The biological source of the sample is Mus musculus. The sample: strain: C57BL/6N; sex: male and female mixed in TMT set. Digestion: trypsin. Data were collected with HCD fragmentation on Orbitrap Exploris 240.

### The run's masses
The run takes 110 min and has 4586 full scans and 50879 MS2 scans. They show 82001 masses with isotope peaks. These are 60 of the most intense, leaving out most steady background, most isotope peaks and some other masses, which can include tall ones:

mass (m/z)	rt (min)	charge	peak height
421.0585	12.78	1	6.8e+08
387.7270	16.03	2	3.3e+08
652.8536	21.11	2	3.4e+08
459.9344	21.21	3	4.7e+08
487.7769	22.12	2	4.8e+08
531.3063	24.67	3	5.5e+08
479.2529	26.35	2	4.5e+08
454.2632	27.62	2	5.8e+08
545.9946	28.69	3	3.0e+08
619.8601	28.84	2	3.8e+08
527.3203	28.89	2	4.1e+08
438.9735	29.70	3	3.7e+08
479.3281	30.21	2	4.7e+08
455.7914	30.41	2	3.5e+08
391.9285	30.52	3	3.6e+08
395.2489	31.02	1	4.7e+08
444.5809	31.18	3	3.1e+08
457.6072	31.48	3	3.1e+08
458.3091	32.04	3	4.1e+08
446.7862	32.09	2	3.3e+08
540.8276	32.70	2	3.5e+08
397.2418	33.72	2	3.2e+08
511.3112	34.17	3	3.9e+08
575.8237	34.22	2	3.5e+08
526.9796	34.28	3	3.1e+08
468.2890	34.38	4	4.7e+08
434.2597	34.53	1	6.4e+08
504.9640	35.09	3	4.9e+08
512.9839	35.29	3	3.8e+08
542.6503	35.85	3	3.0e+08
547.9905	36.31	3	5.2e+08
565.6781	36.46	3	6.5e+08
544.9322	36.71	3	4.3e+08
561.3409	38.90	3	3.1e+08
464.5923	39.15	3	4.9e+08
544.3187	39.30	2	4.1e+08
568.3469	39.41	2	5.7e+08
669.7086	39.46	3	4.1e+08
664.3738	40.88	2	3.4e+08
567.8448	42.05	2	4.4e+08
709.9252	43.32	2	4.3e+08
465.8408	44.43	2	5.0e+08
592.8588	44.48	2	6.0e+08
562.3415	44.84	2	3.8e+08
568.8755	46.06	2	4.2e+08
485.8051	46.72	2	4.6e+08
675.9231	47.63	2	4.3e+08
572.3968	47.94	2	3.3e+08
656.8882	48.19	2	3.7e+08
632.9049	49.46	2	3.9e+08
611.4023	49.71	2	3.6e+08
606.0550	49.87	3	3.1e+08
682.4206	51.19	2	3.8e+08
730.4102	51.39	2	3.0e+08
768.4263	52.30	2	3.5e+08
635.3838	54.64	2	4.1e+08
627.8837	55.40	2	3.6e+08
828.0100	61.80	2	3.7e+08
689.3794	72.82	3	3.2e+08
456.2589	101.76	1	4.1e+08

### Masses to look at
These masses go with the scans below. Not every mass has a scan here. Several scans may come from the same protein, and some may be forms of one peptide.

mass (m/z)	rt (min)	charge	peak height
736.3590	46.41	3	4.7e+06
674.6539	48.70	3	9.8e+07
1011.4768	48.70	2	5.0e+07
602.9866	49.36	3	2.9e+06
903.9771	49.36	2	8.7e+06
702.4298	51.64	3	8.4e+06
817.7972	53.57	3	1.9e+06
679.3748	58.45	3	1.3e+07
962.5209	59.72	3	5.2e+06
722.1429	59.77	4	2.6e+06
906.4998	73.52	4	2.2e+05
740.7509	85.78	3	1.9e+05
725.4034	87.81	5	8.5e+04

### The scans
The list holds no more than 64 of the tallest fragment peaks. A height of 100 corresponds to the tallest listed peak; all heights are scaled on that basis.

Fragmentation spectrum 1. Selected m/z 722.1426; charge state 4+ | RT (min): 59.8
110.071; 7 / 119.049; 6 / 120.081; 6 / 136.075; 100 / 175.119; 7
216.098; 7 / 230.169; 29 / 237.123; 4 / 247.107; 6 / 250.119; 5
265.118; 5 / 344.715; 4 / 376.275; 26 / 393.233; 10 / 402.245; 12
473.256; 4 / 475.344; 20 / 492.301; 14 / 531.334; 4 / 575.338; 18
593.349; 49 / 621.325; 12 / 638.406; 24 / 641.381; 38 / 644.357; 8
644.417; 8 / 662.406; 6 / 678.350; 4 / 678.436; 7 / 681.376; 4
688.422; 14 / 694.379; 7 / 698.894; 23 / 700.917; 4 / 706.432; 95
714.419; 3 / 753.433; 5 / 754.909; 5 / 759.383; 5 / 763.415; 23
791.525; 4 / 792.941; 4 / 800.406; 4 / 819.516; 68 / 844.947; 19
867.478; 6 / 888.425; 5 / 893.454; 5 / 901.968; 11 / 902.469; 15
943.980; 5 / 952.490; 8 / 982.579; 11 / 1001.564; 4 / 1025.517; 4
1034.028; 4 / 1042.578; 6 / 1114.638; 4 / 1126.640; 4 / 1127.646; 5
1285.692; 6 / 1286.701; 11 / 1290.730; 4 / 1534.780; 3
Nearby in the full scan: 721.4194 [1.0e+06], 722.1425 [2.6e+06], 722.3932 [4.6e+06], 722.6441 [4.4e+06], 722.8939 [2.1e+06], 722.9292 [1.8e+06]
Assignments: 376.275 is y1 +K(tmt), 475.344 is y2 +V, 638.406 is y3 +Y, 753.433 is y4 +D, 867.478 is y5 +N, 641.381 is y7++ +GK(tmt), 698.894 is y8++ +N(deam), 763.415 is y9++ +E, 844.947 is y10++ +Y, 901.968 is y11++ +N, 952.490 is y12++ +T, 1034.028 is y13++ +Y, 393.233 is b1 +(tmt)-Y, 492.301 is b2 +V, 593.349 is b3 +T, 706.432 is b4 +L, 819.516 is b5 +I, 982.579 is b6 +Y, 754.909 is y9-NH3++, 893.454 is y11-NH3++, 943.980 is y12-NH3++, 1025.517 is y13-NH3++, 575.338 is b3-H2O, 688.422 is b4-H2O, 678.436 is a4, 791.525 is a5, 216.098 is int. TN, 237.123 is int. YT-CO, 247.107 is int. YT-H2O, 265.118 is int. YT, 644.357 is int. N(deam)GK(tmt)N, 136.075 is immonium Y, 230.169 is intact tag, 902.469 is y11++ isotope
Possible peptides:
#1 (tmt)-YVTLIYTNYEN(deam)GK(tmt)NDYVK(tmt) | near certain
Source protein: Glutathione S-transferase P 1 (Gstp1, P19157)

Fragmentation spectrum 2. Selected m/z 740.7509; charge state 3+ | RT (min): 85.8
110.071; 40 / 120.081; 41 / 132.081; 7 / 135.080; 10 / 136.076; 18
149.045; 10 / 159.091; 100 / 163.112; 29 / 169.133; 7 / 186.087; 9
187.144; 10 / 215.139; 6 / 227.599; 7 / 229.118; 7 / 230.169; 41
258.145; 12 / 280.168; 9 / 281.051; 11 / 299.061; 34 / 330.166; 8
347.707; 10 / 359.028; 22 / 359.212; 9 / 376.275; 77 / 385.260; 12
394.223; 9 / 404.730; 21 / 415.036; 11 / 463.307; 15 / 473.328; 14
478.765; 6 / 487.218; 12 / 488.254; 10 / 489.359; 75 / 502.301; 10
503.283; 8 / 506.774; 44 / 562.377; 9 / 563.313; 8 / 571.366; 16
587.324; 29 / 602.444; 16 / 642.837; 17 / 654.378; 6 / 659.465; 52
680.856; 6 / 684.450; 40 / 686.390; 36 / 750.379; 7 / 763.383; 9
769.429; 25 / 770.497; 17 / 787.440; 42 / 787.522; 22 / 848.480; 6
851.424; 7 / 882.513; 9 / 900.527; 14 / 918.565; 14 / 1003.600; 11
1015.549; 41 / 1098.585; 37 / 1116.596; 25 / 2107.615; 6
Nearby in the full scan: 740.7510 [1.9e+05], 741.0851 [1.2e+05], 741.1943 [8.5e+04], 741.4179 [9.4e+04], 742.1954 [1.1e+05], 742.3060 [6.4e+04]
Assignments: 376.275 is y1 +K(tmt), 489.359 is y2 +L, 602.444 is y3 +L, 659.465 is y4 +G, 787.522 is y5 +Q, 918.565 is y6 +M, 359.212 is b1 +(tmt)-E, 488.254 is b2 +E, 587.324 is b3 +V, 686.390 is b4 +V, 787.440 is b5 +T, 900.527 is b6 +I, 1015.549 is b7 +D, 1116.596 is b8 +T, 770.497 is y5-NH3, 769.429 is b5-H2O, 882.513 is b6-H2O, 1098.585 is b8-H2O, 186.087 is int. QG, 187.144 is int. TI-CO, 215.139 is int. TI, 229.118 is int. EV, 330.166 is int. TID, 159.091 is immonium W, 230.169 is intact tag
Possible peptides:
#1 (tmt)-EEVVTIDTWMQGLLK(tmt) | near certain
Source protein: Glutathione S-transferase P 1 (Gstp1, P19157) (or a close relative)

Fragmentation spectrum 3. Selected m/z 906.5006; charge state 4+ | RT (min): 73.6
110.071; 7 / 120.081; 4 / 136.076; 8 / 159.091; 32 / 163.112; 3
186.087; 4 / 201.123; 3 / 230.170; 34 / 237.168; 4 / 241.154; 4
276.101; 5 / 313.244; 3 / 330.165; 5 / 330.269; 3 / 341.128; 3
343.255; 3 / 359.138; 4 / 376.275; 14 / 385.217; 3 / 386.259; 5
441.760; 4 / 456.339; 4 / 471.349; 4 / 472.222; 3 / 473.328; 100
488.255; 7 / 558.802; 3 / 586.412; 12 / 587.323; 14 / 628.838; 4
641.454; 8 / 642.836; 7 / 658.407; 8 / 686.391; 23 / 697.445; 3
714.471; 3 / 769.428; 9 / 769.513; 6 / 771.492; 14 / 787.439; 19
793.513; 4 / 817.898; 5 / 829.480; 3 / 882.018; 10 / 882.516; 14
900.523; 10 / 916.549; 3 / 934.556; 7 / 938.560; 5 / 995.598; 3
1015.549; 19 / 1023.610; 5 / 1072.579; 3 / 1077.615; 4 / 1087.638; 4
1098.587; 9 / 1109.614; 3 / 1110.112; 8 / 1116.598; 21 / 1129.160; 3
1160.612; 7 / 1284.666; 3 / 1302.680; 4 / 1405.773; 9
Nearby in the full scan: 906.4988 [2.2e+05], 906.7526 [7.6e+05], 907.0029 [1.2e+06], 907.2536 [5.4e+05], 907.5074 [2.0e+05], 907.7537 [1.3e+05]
Against scan 2, this peptide measures about 1402.74 Da heavier. The peaks in common include that scan's b2, b3, b4, b5, b6, b7, b8 and y1.
Assignments: 376.275 is y1 +K(tmt), 473.328 is y2 +P, 237.168 is y2++, 586.412 is y3 +L, 714.471 is y4 +Q, 771.492 is y5 +G, 934.556 is y6 +Y, 1405.773 is y10, 882.018 is y11++ +K(tmt), 938.560 is y12++ +L, 1023.610 is y14++ +GL, 1087.638 is y15++ +Q, 488.255 is b2 +(tmt)-EE, 587.323 is b3 +V, 686.391 is b4 +V, 787.439 is b5 +T, 900.523 is b6 +I, 1015.549 is b7 +D, 1116.598 is b8 +T, 1302.680 is b9 +W, 1109.614 is b15++, 697.445 is y4-NH3, 769.428 is b5-H2O, 882.516 is b6-H2O, 1098.587 is b8-H2O, 1284.666 is b9-H2O, 186.087 is int. QG, 201.123 is int. VT, 276.101 is int. M(ox)Q, 330.165 is int. TID, 341.128 is int. PTC(cam)-H2O, 359.138 is int. PTC(cam), 471.349 is int. LK(tmt), 472.222 is int. PTC(cam)L, 641.454 is int. GLLK(tmt), 136.076 is immonium Y, 159.091 is immonium W, 230.170 is intact tag
Possible peptides:
#1 (tmt)-EEVVTIDTWM(ox)QGLLK(tmt)PTC(cam)LYGQLPK(tmt) | near certain
Source protein: Glutathione S-transferase P 1 (Gstp1, P19157) (or a close relative)

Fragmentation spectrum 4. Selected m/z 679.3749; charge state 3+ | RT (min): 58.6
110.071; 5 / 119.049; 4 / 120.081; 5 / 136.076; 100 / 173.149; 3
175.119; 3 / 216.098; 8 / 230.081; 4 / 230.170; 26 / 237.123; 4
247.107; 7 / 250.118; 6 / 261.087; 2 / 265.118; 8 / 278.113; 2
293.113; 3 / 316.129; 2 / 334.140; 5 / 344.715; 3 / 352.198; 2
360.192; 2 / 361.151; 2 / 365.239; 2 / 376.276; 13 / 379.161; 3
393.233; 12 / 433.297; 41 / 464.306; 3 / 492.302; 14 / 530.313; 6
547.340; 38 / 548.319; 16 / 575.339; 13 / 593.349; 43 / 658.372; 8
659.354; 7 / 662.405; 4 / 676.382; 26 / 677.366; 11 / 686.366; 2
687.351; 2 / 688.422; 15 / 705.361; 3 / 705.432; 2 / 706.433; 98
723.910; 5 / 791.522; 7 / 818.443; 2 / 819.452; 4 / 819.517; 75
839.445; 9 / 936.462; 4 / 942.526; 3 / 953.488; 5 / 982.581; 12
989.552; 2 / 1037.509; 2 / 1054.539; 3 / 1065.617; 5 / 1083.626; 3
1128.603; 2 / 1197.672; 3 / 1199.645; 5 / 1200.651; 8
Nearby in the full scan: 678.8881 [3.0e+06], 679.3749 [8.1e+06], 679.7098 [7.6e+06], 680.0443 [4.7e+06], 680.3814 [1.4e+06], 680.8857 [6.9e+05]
Compared with scan 1, this peptide measures about 849.44 Da lighter. Shared peaks include that scan's b1, b2, b3, b4, b5, b6 and y1.
Assignments: 376.276 is y1 +K(tmt), 433.297 is y2 +G, 547.340 is y3 +N, 676.382 is y4 +E, 839.445 is y5 +Y, 953.488 is y6 +N, 1054.539 is y7 +T, 393.233 is b1 +(tmt)-Y, 492.302 is b2 +V, 593.349 is b3 +T, 706.433 is b4 +L, 819.517 is b5 +I, 982.581 is b6 +Y, 1083.626 is b7 +T, 1197.672 is b8 +N, 530.313 is y3-NH3, 658.372 is y4-H2O, 659.354 is y4-NH3, 936.462 is y6-NH3, 1037.509 is y7-NH3, 575.339 is b3-H2O, 688.422 is b4-H2O, 1065.617 is b7-H2O, 365.239 is a1, 464.306 is a2, 791.522 is a5, 216.098 is int. TN, 237.123 is int. YT-CO, 247.107 is int. YT-H2O, 250.118 is int. NY-CO, 265.118 is int. YT, 278.113 is int. NY, 293.113 is int. YE, 361.151 is int. YTN-H2O, 379.161 is int. YTN, 136.076 is immonium Y, 230.170 is intact tag
Possible peptides:
#1 (tmt)-YVTLIYTNYENGK(tmt) | near certain
Source protein: Glutathione S-transferase P 1 (Gstp1, P19157)

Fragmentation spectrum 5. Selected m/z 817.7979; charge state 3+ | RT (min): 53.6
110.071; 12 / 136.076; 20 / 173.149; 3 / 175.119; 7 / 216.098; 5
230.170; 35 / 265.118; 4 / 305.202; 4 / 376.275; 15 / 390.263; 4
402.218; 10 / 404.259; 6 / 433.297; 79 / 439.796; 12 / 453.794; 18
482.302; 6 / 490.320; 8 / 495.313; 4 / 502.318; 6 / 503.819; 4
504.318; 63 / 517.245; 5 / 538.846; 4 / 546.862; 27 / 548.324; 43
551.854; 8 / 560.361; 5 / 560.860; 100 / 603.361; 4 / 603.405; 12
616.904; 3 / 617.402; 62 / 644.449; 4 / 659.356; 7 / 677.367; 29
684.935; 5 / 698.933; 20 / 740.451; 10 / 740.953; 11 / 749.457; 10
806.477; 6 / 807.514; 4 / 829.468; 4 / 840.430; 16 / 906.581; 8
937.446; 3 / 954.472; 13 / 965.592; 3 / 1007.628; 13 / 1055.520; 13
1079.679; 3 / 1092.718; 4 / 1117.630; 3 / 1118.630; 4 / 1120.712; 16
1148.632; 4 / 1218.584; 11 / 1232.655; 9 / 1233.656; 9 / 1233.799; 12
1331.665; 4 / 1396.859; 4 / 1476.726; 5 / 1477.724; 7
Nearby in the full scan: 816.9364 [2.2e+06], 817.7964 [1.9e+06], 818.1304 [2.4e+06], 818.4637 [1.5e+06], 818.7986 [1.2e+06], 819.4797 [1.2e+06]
Assignments: 376.275 is y1 +K(tmt), 433.297 is y2 +G, 548.324 is y3 +N(deam), 677.367 is y4 +E, 840.430 is y5 +Y, 954.472 is y6 +N, 1055.520 is y7 +T, 1218.584 is y8 +Y, 1331.665 is y9 +I, 644.449 is b2 +(tmt)-GK(tmt), 807.514 is b3 +Y, 404.259 is b3++, 906.581 is b4 +V, 453.794 is b4++, 1007.628 is b5 +T, 504.318 is b5++, 1120.712 is b6 +L, 560.860 is b6++, 1233.799 is b7 +I, 617.402 is b7++, 1396.859 is b8 +Y, 698.933 is b8++, 749.457 is b9++ +T, 806.477 is b10++ +N, 659.356 is y4-H2O, 937.446 is y6-NH3, 495.313 is b5-H2O++, 551.854 is b6-H2O++, 740.451 is b9-H2O++, 1092.718 is a6, 216.098 is int. TN, 265.118 is int. YT, 136.076 is immonium Y, 230.170 is intact tag, 740.953 is b9-H2O++ isotope
Possible peptides:
#1 (tmt)-GK(tmt)YVTLIYTNYEN(deam)GK(tmt) | near certain
Source protein: Glutathione S-transferase P 1 (Gstp1, P19157)

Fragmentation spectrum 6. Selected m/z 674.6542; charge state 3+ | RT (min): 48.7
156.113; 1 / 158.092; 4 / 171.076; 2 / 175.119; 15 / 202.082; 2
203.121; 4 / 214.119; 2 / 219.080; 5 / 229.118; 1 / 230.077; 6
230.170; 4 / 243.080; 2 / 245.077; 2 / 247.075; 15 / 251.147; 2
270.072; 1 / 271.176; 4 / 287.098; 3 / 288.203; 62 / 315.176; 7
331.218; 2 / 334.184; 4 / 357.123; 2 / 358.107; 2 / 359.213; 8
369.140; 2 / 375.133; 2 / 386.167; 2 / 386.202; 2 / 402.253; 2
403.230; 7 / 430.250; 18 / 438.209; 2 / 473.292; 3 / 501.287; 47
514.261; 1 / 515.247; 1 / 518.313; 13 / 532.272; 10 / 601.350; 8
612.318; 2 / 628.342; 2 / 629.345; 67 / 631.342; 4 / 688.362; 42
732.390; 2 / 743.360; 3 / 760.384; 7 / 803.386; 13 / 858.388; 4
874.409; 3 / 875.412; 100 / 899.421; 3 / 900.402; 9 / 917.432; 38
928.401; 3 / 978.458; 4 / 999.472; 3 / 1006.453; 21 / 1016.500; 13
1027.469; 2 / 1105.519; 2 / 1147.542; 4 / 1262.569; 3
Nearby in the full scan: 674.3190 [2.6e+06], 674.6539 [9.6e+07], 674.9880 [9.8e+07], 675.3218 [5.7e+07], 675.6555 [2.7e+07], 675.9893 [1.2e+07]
Assignments: 175.119 is y1 +R, 288.203 is y2 +L, 403.230 is y3 +D, 532.272 is y4 +E, 631.342 is y5 +V, 688.362 is y6 +G, 803.386 is y7 +D, 917.432 is y8 +N, 1016.500 is y9 +V, 1147.542 is y10 +M, 1262.569 is y11 +D, 359.213 is b1 +(tmt)-E, 430.250 is b2 +A, 501.287 is b3 +A, 629.345 is b4 +Q, 760.384 is b5 +M, 875.412 is b6 +D, 1006.453 is b7 +M, 1105.519 is b8 +V, 158.092 is y1-NH3, 271.176 is y2-NH3, 386.202 is y3-NH3, 514.261 is y4-H2O, 515.247 is y4-NH3, 899.421 is y8-H2O, 900.402 is y8-NH3, 999.472 is y9-NH3, 612.318 is b4-NH3, 743.360 is b5-NH3, 858.388 is b6-NH3, 331.218 is a1, 402.253 is a2, 473.292 is a3, 601.350 is a4, 732.390 is a5, 978.458 is a7, 202.082 is int. ND-CO, 214.119 is int. VN, 219.080 is int. MD-CO, 229.118 is int. VE, 230.077 is int. ND, 245.077 is int. ED, 247.075 is int. MD, 287.098 is int. NDG, 375.133 is int. QMD, 386.167 is int. VNDG, 230.170 is intact tag
Possible peptides:
#1 (tmt)-EAAQMDMVNDGVEDLR | near certain
Source protein: Glutathione S-transferase P 1 (Gstp1, P19157)

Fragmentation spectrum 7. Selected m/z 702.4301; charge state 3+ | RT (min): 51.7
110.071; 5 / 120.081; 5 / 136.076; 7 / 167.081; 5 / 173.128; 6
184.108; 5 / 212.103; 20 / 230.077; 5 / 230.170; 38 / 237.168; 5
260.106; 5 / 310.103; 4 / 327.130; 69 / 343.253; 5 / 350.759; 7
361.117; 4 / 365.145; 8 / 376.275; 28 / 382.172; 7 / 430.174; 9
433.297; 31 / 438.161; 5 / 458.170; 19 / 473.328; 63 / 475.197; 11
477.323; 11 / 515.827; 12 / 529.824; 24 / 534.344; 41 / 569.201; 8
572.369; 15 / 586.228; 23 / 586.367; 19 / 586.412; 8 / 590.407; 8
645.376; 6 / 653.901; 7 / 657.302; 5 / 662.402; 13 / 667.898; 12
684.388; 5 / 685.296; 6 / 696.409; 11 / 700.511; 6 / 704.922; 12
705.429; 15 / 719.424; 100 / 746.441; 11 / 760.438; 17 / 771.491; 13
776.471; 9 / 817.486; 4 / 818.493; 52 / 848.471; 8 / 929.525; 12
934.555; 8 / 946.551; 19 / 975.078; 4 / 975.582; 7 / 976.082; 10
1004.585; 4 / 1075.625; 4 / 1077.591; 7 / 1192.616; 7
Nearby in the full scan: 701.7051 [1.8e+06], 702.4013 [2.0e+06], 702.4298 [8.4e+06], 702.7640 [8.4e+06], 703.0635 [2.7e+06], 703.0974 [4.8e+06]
Against scan 3, the neutral mass is about 1517.70 Da lighter. Recurring here: that scan's y1, y2, y2++, y3, y5 and y6. Moved by the same mass, divided by the ion's charge: that scan's b15++ to 350.759 (b2++ here).
Assignments: 376.275 is y1 +K(tmt), 473.328 is y2 +P, 237.168 is y2++, 586.412 is y3 +L, 771.491 is y5 +GQ, 934.555 is y6 +Y, 343.253 is b1 +(tmt)-L, 700.511 is b2 +K(tmt), 350.759 is b2++, 529.824 is b5++ +PTC(cam), 586.367 is b6++ +L, 667.898 is b7++ +Y, 696.409 is b8++ +G, 760.438 is b9++ +Q, 136.076 is immonium Y, 230.170 is intact tag
Possible peptides:
#1 (tmt)-LK(tmt)PTC(cam)LYGQLPK(tmt) | near certain
Source protein: Glutathione S-transferase P 1 (Gstp1, P19157) (or a close relative)

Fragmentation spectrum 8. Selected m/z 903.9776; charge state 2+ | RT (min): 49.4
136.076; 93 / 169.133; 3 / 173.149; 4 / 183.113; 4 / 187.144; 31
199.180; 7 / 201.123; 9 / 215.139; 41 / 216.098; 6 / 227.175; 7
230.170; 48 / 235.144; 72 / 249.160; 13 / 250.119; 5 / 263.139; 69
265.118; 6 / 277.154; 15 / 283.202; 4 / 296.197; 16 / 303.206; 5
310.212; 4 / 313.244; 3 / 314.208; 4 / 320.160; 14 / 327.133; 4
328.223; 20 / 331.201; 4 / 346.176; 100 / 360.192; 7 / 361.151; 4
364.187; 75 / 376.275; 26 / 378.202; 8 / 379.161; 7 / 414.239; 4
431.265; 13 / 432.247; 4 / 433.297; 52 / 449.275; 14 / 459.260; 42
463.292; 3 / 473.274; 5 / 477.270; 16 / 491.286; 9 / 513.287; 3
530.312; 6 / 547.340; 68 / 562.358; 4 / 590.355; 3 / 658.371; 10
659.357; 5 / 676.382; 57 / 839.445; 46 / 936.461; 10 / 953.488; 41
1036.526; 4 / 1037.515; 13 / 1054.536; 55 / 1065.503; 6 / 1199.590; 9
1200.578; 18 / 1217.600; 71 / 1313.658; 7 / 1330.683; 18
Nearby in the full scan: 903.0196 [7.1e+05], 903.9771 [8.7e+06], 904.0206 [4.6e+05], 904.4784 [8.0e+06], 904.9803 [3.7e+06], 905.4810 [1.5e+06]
Relative to scan 4, the neutral mass is about 229.16 Da lighter. The peaks in common include that scan's y1, y2, y3, y4, y5, y6 and y7. Moved by the same mass: scan 4's b2 to 263.139, b3 to 364.187, b4 to 477.270, b5 to 590.355.
Assignments: 376.275 is y1 +K(tmt), 433.297 is y2 +G, 547.340 is y3 +N, 676.382 is y4 +E, 839.445 is y5 +Y, 953.488 is y6 +N, 1054.536 is y7 +T, 1217.600 is y8 +Y, 1330.683 is y9 +I, 263.139 is b2 +YV, 364.187 is b3 +T, 477.270 is b4 +L, 590.355 is b5 +I, 530.312 is y3-NH3, 658.371 is y4-H2O, 659.357 is y4-NH3, 936.461 is y6-NH3, 1036.526 is y7-H2O, 1037.515 is y7-NH3, 1199.590 is y8-H2O, 1200.578 is y8-NH3, 1313.658 is y9-NH3, 346.176 is b3-H2O, 459.260 is b4-H2O, 235.144 is a2, 449.275 is a4, 562.358 is a5, 183.113 is int. VT-H2O, 187.144 is int. TL-CO, 199.180 is int. LI-CO, 201.123 is int. VT, 215.139 is int. TL, 216.098 is int. TN, 227.175 is int. LI, 249.160 is int. IY-CO, 265.118 is int. YT, 277.154 is int. IY, 296.197 is int. VTL-H2O, 310.212 is int. TLI-H2O, 314.208 is int. VTL, 328.223 is int. TLI, 360.192 is int. IYT-H2O, 361.151 is int. YTN-H2O, 378.202 is int. IYT, 379.161 is int. YTN, 491.286 is int. TLIY, 136.076 is immonium Y, 230.170 is intact tag
Possible peptides:
#1 YVTLIYTNYENGK(tmt) | near certain
Source protein: Glutathione S-transferase P 1 (Gstp1, P19157)

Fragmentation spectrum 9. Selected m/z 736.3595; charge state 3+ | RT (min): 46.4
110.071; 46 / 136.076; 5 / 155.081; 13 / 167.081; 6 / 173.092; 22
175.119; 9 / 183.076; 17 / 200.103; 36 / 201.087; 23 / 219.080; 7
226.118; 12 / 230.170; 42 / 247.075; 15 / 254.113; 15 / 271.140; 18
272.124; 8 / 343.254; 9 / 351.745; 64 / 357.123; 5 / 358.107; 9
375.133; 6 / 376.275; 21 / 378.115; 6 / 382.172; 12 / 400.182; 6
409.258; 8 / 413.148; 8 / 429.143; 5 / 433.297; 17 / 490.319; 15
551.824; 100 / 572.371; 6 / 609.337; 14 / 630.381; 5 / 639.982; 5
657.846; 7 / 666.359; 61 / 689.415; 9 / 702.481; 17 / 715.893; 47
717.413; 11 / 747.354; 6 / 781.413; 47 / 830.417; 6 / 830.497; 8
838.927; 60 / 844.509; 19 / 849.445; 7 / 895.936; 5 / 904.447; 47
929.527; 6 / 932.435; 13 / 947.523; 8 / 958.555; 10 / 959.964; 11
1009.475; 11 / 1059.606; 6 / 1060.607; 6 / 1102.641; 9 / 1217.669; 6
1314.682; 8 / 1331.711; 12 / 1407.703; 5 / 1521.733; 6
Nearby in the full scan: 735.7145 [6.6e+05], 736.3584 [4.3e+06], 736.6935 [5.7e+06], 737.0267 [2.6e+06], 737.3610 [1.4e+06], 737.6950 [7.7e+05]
Assignments: 376.275 is y1 +K(tmt), 433.297 is y2 +G, 702.481 is y4 +LR, 351.745 is y4++, 409.258 is y5++ +D, 1102.641 is y8 +GVE, 551.824 is y8++, 1217.669 is y9 +D, 609.337 is y9++, 1331.711 is y10 +N, 666.359 is y10++, 715.893 is y11++ +V, 781.413 is y12++ +M, 838.927 is y13++ +D, 904.447 is y14++ +M, 201.087 is b2 +EA, 272.124 is b3 +A, 400.182 is b4 +Q, 572.371 is y3-NH3, 929.527 is y6-NH3, 1314.682 is y10-NH3, 657.846 is y10-NH3++, 830.417 is y13-NH3++, 895.936 is y14-NH3++, 959.964 is y15-NH3++, 183.076 is b2-H2O, 254.113 is b3-H2O, 382.172 is b4-H2O, 173.092 is a2, 200.103 is int. AQ, 219.080 is int. MD-CO, 247.075 is int. MD, 271.140 is int. AAQ, 375.133 is int. QMD, 378.115 is int. MDM, 230.170 is intact tag
Possible peptides:
#1 EAAQMDMVNDGVEDLRGK(tmt) | near certain
Source protein: Glutathione S-transferase P 1 (Gstp1, P19157)

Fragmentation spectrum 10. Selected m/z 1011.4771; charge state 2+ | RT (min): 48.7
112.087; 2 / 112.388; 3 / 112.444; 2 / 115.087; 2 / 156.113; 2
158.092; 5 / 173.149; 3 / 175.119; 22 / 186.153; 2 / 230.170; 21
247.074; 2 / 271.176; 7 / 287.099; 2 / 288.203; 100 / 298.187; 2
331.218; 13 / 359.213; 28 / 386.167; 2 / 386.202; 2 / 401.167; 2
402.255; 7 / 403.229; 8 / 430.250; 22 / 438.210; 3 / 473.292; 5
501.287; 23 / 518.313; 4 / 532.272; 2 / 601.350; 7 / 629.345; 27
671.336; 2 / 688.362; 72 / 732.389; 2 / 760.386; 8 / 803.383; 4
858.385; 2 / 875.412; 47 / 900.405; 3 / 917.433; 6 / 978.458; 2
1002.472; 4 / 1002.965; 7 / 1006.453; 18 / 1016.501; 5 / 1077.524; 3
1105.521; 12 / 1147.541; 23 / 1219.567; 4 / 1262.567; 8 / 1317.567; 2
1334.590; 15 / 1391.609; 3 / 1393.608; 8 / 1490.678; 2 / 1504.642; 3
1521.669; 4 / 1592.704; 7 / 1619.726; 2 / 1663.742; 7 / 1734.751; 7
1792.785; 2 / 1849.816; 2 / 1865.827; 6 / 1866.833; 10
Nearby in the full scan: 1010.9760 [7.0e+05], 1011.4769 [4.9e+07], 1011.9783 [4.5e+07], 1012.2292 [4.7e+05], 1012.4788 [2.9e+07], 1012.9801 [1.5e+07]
Same neutral mass as scan 6, at another charge and at about the same time. Recurring here: scan 6's y3, y4, y6, y7, y8, y9, y10 and y11.
Assignments: 175.119 is y1 +R, 288.203 is y2 +L, 403.229 is y3 +D, 532.272 is y4 +E, 688.362 is y6 +GV, 803.383 is y7 +D, 917.433 is y8 +N, 1016.501 is y9 +V, 1147.541 is y10 +M, 1262.567 is y11 +D, 1393.608 is y12 +M, 1521.669 is y13 +Q, 1592.704 is y14 +A, 1663.742 is y15 +A, 359.213 is b1 +(tmt)-E, 430.250 is b2 +A, 501.287 is b3 +A, 629.345 is b4 +Q, 760.386 is b5 +M, 875.412 is b6 +D, 1006.453 is b7 +M, 1105.521 is b8 +V, 1219.567 is b9 +N, 1334.590 is b10 +D, 1391.609 is b11 +G, 1490.678 is b12 +V, 1619.726 is b13 +E, 1734.751 is b14 +D, 158.092 is y1-NH3, 271.176 is y2-NH3, 386.202 is y3-NH3, 671.336 is y6-NH3, 900.405 is y8-NH3, 1504.642 is y13-NH3, 858.385 is b6-NH3, 1317.567 is b10-NH3, 331.218 is a1, 402.255 is a2, 473.292 is a3, 601.350 is a4, 732.389 is a5, 978.458 is a7, 1077.524 is a8, 1002.472 is precursor-H2O++, 1002.965 is precursor-NH3++, 247.074 is int. MD, 287.099 is int. NDG, 386.167 is int. VNDG, 401.167 is int. DGVE, 112.087 is immonium R-NH3, 230.170 is intact tag
Possible peptides:
#1 (tmt)-EAAQMDMVNDGVEDLR | near certain
Source protein: Glutathione S-transferase P 1 (Gstp1, P19157)

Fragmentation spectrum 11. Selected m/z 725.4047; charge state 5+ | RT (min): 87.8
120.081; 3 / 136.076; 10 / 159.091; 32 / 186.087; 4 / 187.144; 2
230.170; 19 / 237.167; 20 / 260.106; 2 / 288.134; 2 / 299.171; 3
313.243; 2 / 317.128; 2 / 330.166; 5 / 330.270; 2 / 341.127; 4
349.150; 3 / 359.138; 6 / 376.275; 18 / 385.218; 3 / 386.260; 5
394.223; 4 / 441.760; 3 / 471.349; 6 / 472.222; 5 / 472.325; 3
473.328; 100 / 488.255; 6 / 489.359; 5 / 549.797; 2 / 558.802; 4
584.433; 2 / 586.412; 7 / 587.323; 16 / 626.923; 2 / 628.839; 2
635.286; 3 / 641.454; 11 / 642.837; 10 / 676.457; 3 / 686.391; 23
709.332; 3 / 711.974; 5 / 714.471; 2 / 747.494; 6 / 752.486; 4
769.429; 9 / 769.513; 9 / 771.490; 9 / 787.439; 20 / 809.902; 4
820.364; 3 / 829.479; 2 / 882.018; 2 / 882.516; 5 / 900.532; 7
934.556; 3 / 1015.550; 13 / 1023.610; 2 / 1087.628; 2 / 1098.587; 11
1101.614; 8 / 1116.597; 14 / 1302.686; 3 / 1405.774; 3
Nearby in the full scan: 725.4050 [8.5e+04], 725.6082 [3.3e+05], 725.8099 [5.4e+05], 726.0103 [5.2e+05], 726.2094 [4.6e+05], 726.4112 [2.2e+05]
Same neutral mass as scan 3, in a different charge state, but 14 min later. The peaks in common include that scan's y2++, y3, y4, y5, y6, y10, y11++ and y14++.
Assignments: 376.275 is y1 +K(tmt), 473.328 is y2 +P, 237.167 is y2++, 586.412 is y3 +L, 714.471 is y4 +Q, 771.490 is y5 +G, 934.556 is y6 +Y, 1405.774 is y10, 882.018 is y11++ +K(tmt), 1023.610 is y14++ +GLL, 488.255 is b2 +(tmt)-EE, 587.323 is b3 +V, 686.391 is b4 +V, 787.439 is b5 +T, 1015.550 is b7 +ID, 1116.597 is b8 +T, 1302.686 is b9 +W, 769.429 is b5-H2O, 882.516 is b6-H2O, 1098.587 is b8-H2O, 186.087 is int. QG, 288.134 is int. TW, 299.171 is int. QGL, 330.166 is int. TID, 341.127 is int. PTC(cam)-H2O, 349.150 is int. YGQ, 359.138 is int. PTC(cam), 471.349 is int. LK(tmt), 472.222 is int. PTC(cam)L, 584.433 is int. LLK(tmt), 635.286 is int. PTC(cam)LY, 641.454 is int. GLLK(tmt), 136.076 is immonium Y, 159.091 is immonium W, 230.170 is intact tag
Possible peptides:
#1 (tmt)-EEVVTIDTWM(ox)QGLLK(tmt)PTC(cam)LYGQLPK(tmt) | near certain
Source protein: Glutathione S-transferase P 1 (Gstp1, P19157) (or a close relative)

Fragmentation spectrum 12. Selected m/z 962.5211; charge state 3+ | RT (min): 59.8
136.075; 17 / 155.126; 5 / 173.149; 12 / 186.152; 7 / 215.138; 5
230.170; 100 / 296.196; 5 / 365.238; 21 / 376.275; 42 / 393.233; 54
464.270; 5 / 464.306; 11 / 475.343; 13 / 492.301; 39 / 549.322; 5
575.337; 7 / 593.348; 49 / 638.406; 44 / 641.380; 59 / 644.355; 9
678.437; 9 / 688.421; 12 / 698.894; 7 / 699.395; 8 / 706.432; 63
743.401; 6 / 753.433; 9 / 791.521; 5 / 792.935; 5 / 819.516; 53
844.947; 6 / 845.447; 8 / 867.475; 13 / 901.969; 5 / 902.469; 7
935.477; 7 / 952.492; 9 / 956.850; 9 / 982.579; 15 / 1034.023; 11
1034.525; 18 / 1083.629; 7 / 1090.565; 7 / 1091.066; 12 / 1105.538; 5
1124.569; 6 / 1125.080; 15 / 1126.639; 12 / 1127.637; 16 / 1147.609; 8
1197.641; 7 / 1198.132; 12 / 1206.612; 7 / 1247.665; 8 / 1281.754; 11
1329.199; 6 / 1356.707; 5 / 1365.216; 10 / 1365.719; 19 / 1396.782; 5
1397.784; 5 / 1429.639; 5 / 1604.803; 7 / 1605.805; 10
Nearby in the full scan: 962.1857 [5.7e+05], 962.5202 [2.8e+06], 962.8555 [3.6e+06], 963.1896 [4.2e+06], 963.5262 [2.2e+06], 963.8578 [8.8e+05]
Same neutral mass as scan 1, in a different charge state and at about the same time. Recurring here: scan 1's y4, y5, y7++, y8++, y10++, y11++, y12++ and y13++.
Assignments: 376.275 is y1 +K(tmt), 475.343 is y2 +V, 638.406 is y3 +Y, 753.433 is y4 +D, 867.475 is y5 +N, 1281.754 is y7 +GK(tmt), 641.380 is y7++, 1396.782 is y8 +N(deam), 698.894 is y8++, 844.947 is y10++ +YE, 901.969 is y11++ +N, 952.492 is y12++ +T, 1034.023 is y13++ +Y, 1090.565 is y14++ +I, 1197.641 is y16++ +TL, 393.233 is b1 +(tmt)-Y, 492.301 is b2 +V, 593.348 is b3 +T, 706.432 is b4 +L, 819.516 is b5 +I, 982.579 is b6 +Y, 1083.629 is b7 +T, 1604.803 is b11, 1124.569 is b15++, 575.337 is b3-H2O, 688.421 is b4-H2O, 365.238 is a1, 464.306 is a2, 678.437 is a4, 791.521 is a5, 956.850 is precursor-NH3+++, 215.138 is int. TL, 644.355 is int. N(deam)GK(tmt)N, 136.075 is immonium Y, 230.170 is intact tag, 699.395 is y8++ isotope, 845.447 is y10++ isotope, 902.469 is y11++ isotope, 1034.525 is y13++ isotope, 1091.066 is y14++ isotope, 1125.080 is b15++ isotope, 1397.784 is y8 isotope, 1605.805 is b11 isotope
Possible peptides:
#1 (tmt)-YVTLIYTNYEN(deam)GK(tmt)NDYVK(tmt) | near certain
Source protein: Glutathione S-transferase P 1 (Gstp1, P19157)

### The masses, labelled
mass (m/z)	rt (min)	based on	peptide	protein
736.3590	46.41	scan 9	EAAQMDMVNDGVEDLRGK(tmt)	Gstp1
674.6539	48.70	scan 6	(tmt)-EAAQMDMVNDGVEDLR	Gstp1
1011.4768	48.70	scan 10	(tmt)-EAAQMDMVNDGVEDLR	Gstp1
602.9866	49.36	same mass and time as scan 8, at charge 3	YVTLIYTNYENGK(tmt)	Gstp1
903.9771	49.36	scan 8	YVTLIYTNYENGK(tmt)	Gstp1
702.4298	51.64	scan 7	(tmt)-LK(tmt)PTC(cam)LYGQLPK(tmt)	Gstp1 (or a close relative)
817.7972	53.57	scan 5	(tmt)-GK(tmt)YVTLIYTNYEN(deam)GK(tmt)	Gstp1
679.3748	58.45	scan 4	(tmt)-YVTLIYTNYENGK(tmt)	Gstp1
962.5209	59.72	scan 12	(tmt)-YVTLIYTNYEN(deam)GK(tmt)NDYVK(tmt)	Gstp1
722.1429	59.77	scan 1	(tmt)-YVTLIYTNYEN(deam)GK(tmt)NDYVK(tmt)	Gstp1
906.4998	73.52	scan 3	(tmt)-EEVVTIDTWM(ox)QGLLK(tmt)PTC(cam)LYGQLPK(tmt)	Gstp1 (or a close relative)
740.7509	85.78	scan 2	(tmt)-EEVVTIDTWMQGLLK(tmt)	Gstp1 (or a close relative)
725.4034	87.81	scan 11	(tmt)-EEVVTIDTWM(ox)QGLLK(tmt)PTC(cam)LYGQLPK(tmt)	Gstp1 (or a close relative)

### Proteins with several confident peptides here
- Scans 1, 2, 3, 4, 5, 6, 7, 8, 9, 10, 11 and 12: 8 peptides of Glutathione S-transferase P 1 (Gstp1, P19157). These scans cover residues 31-55 and 86-121 of its 210 residues. 3 of the peptides could also come from a close relative.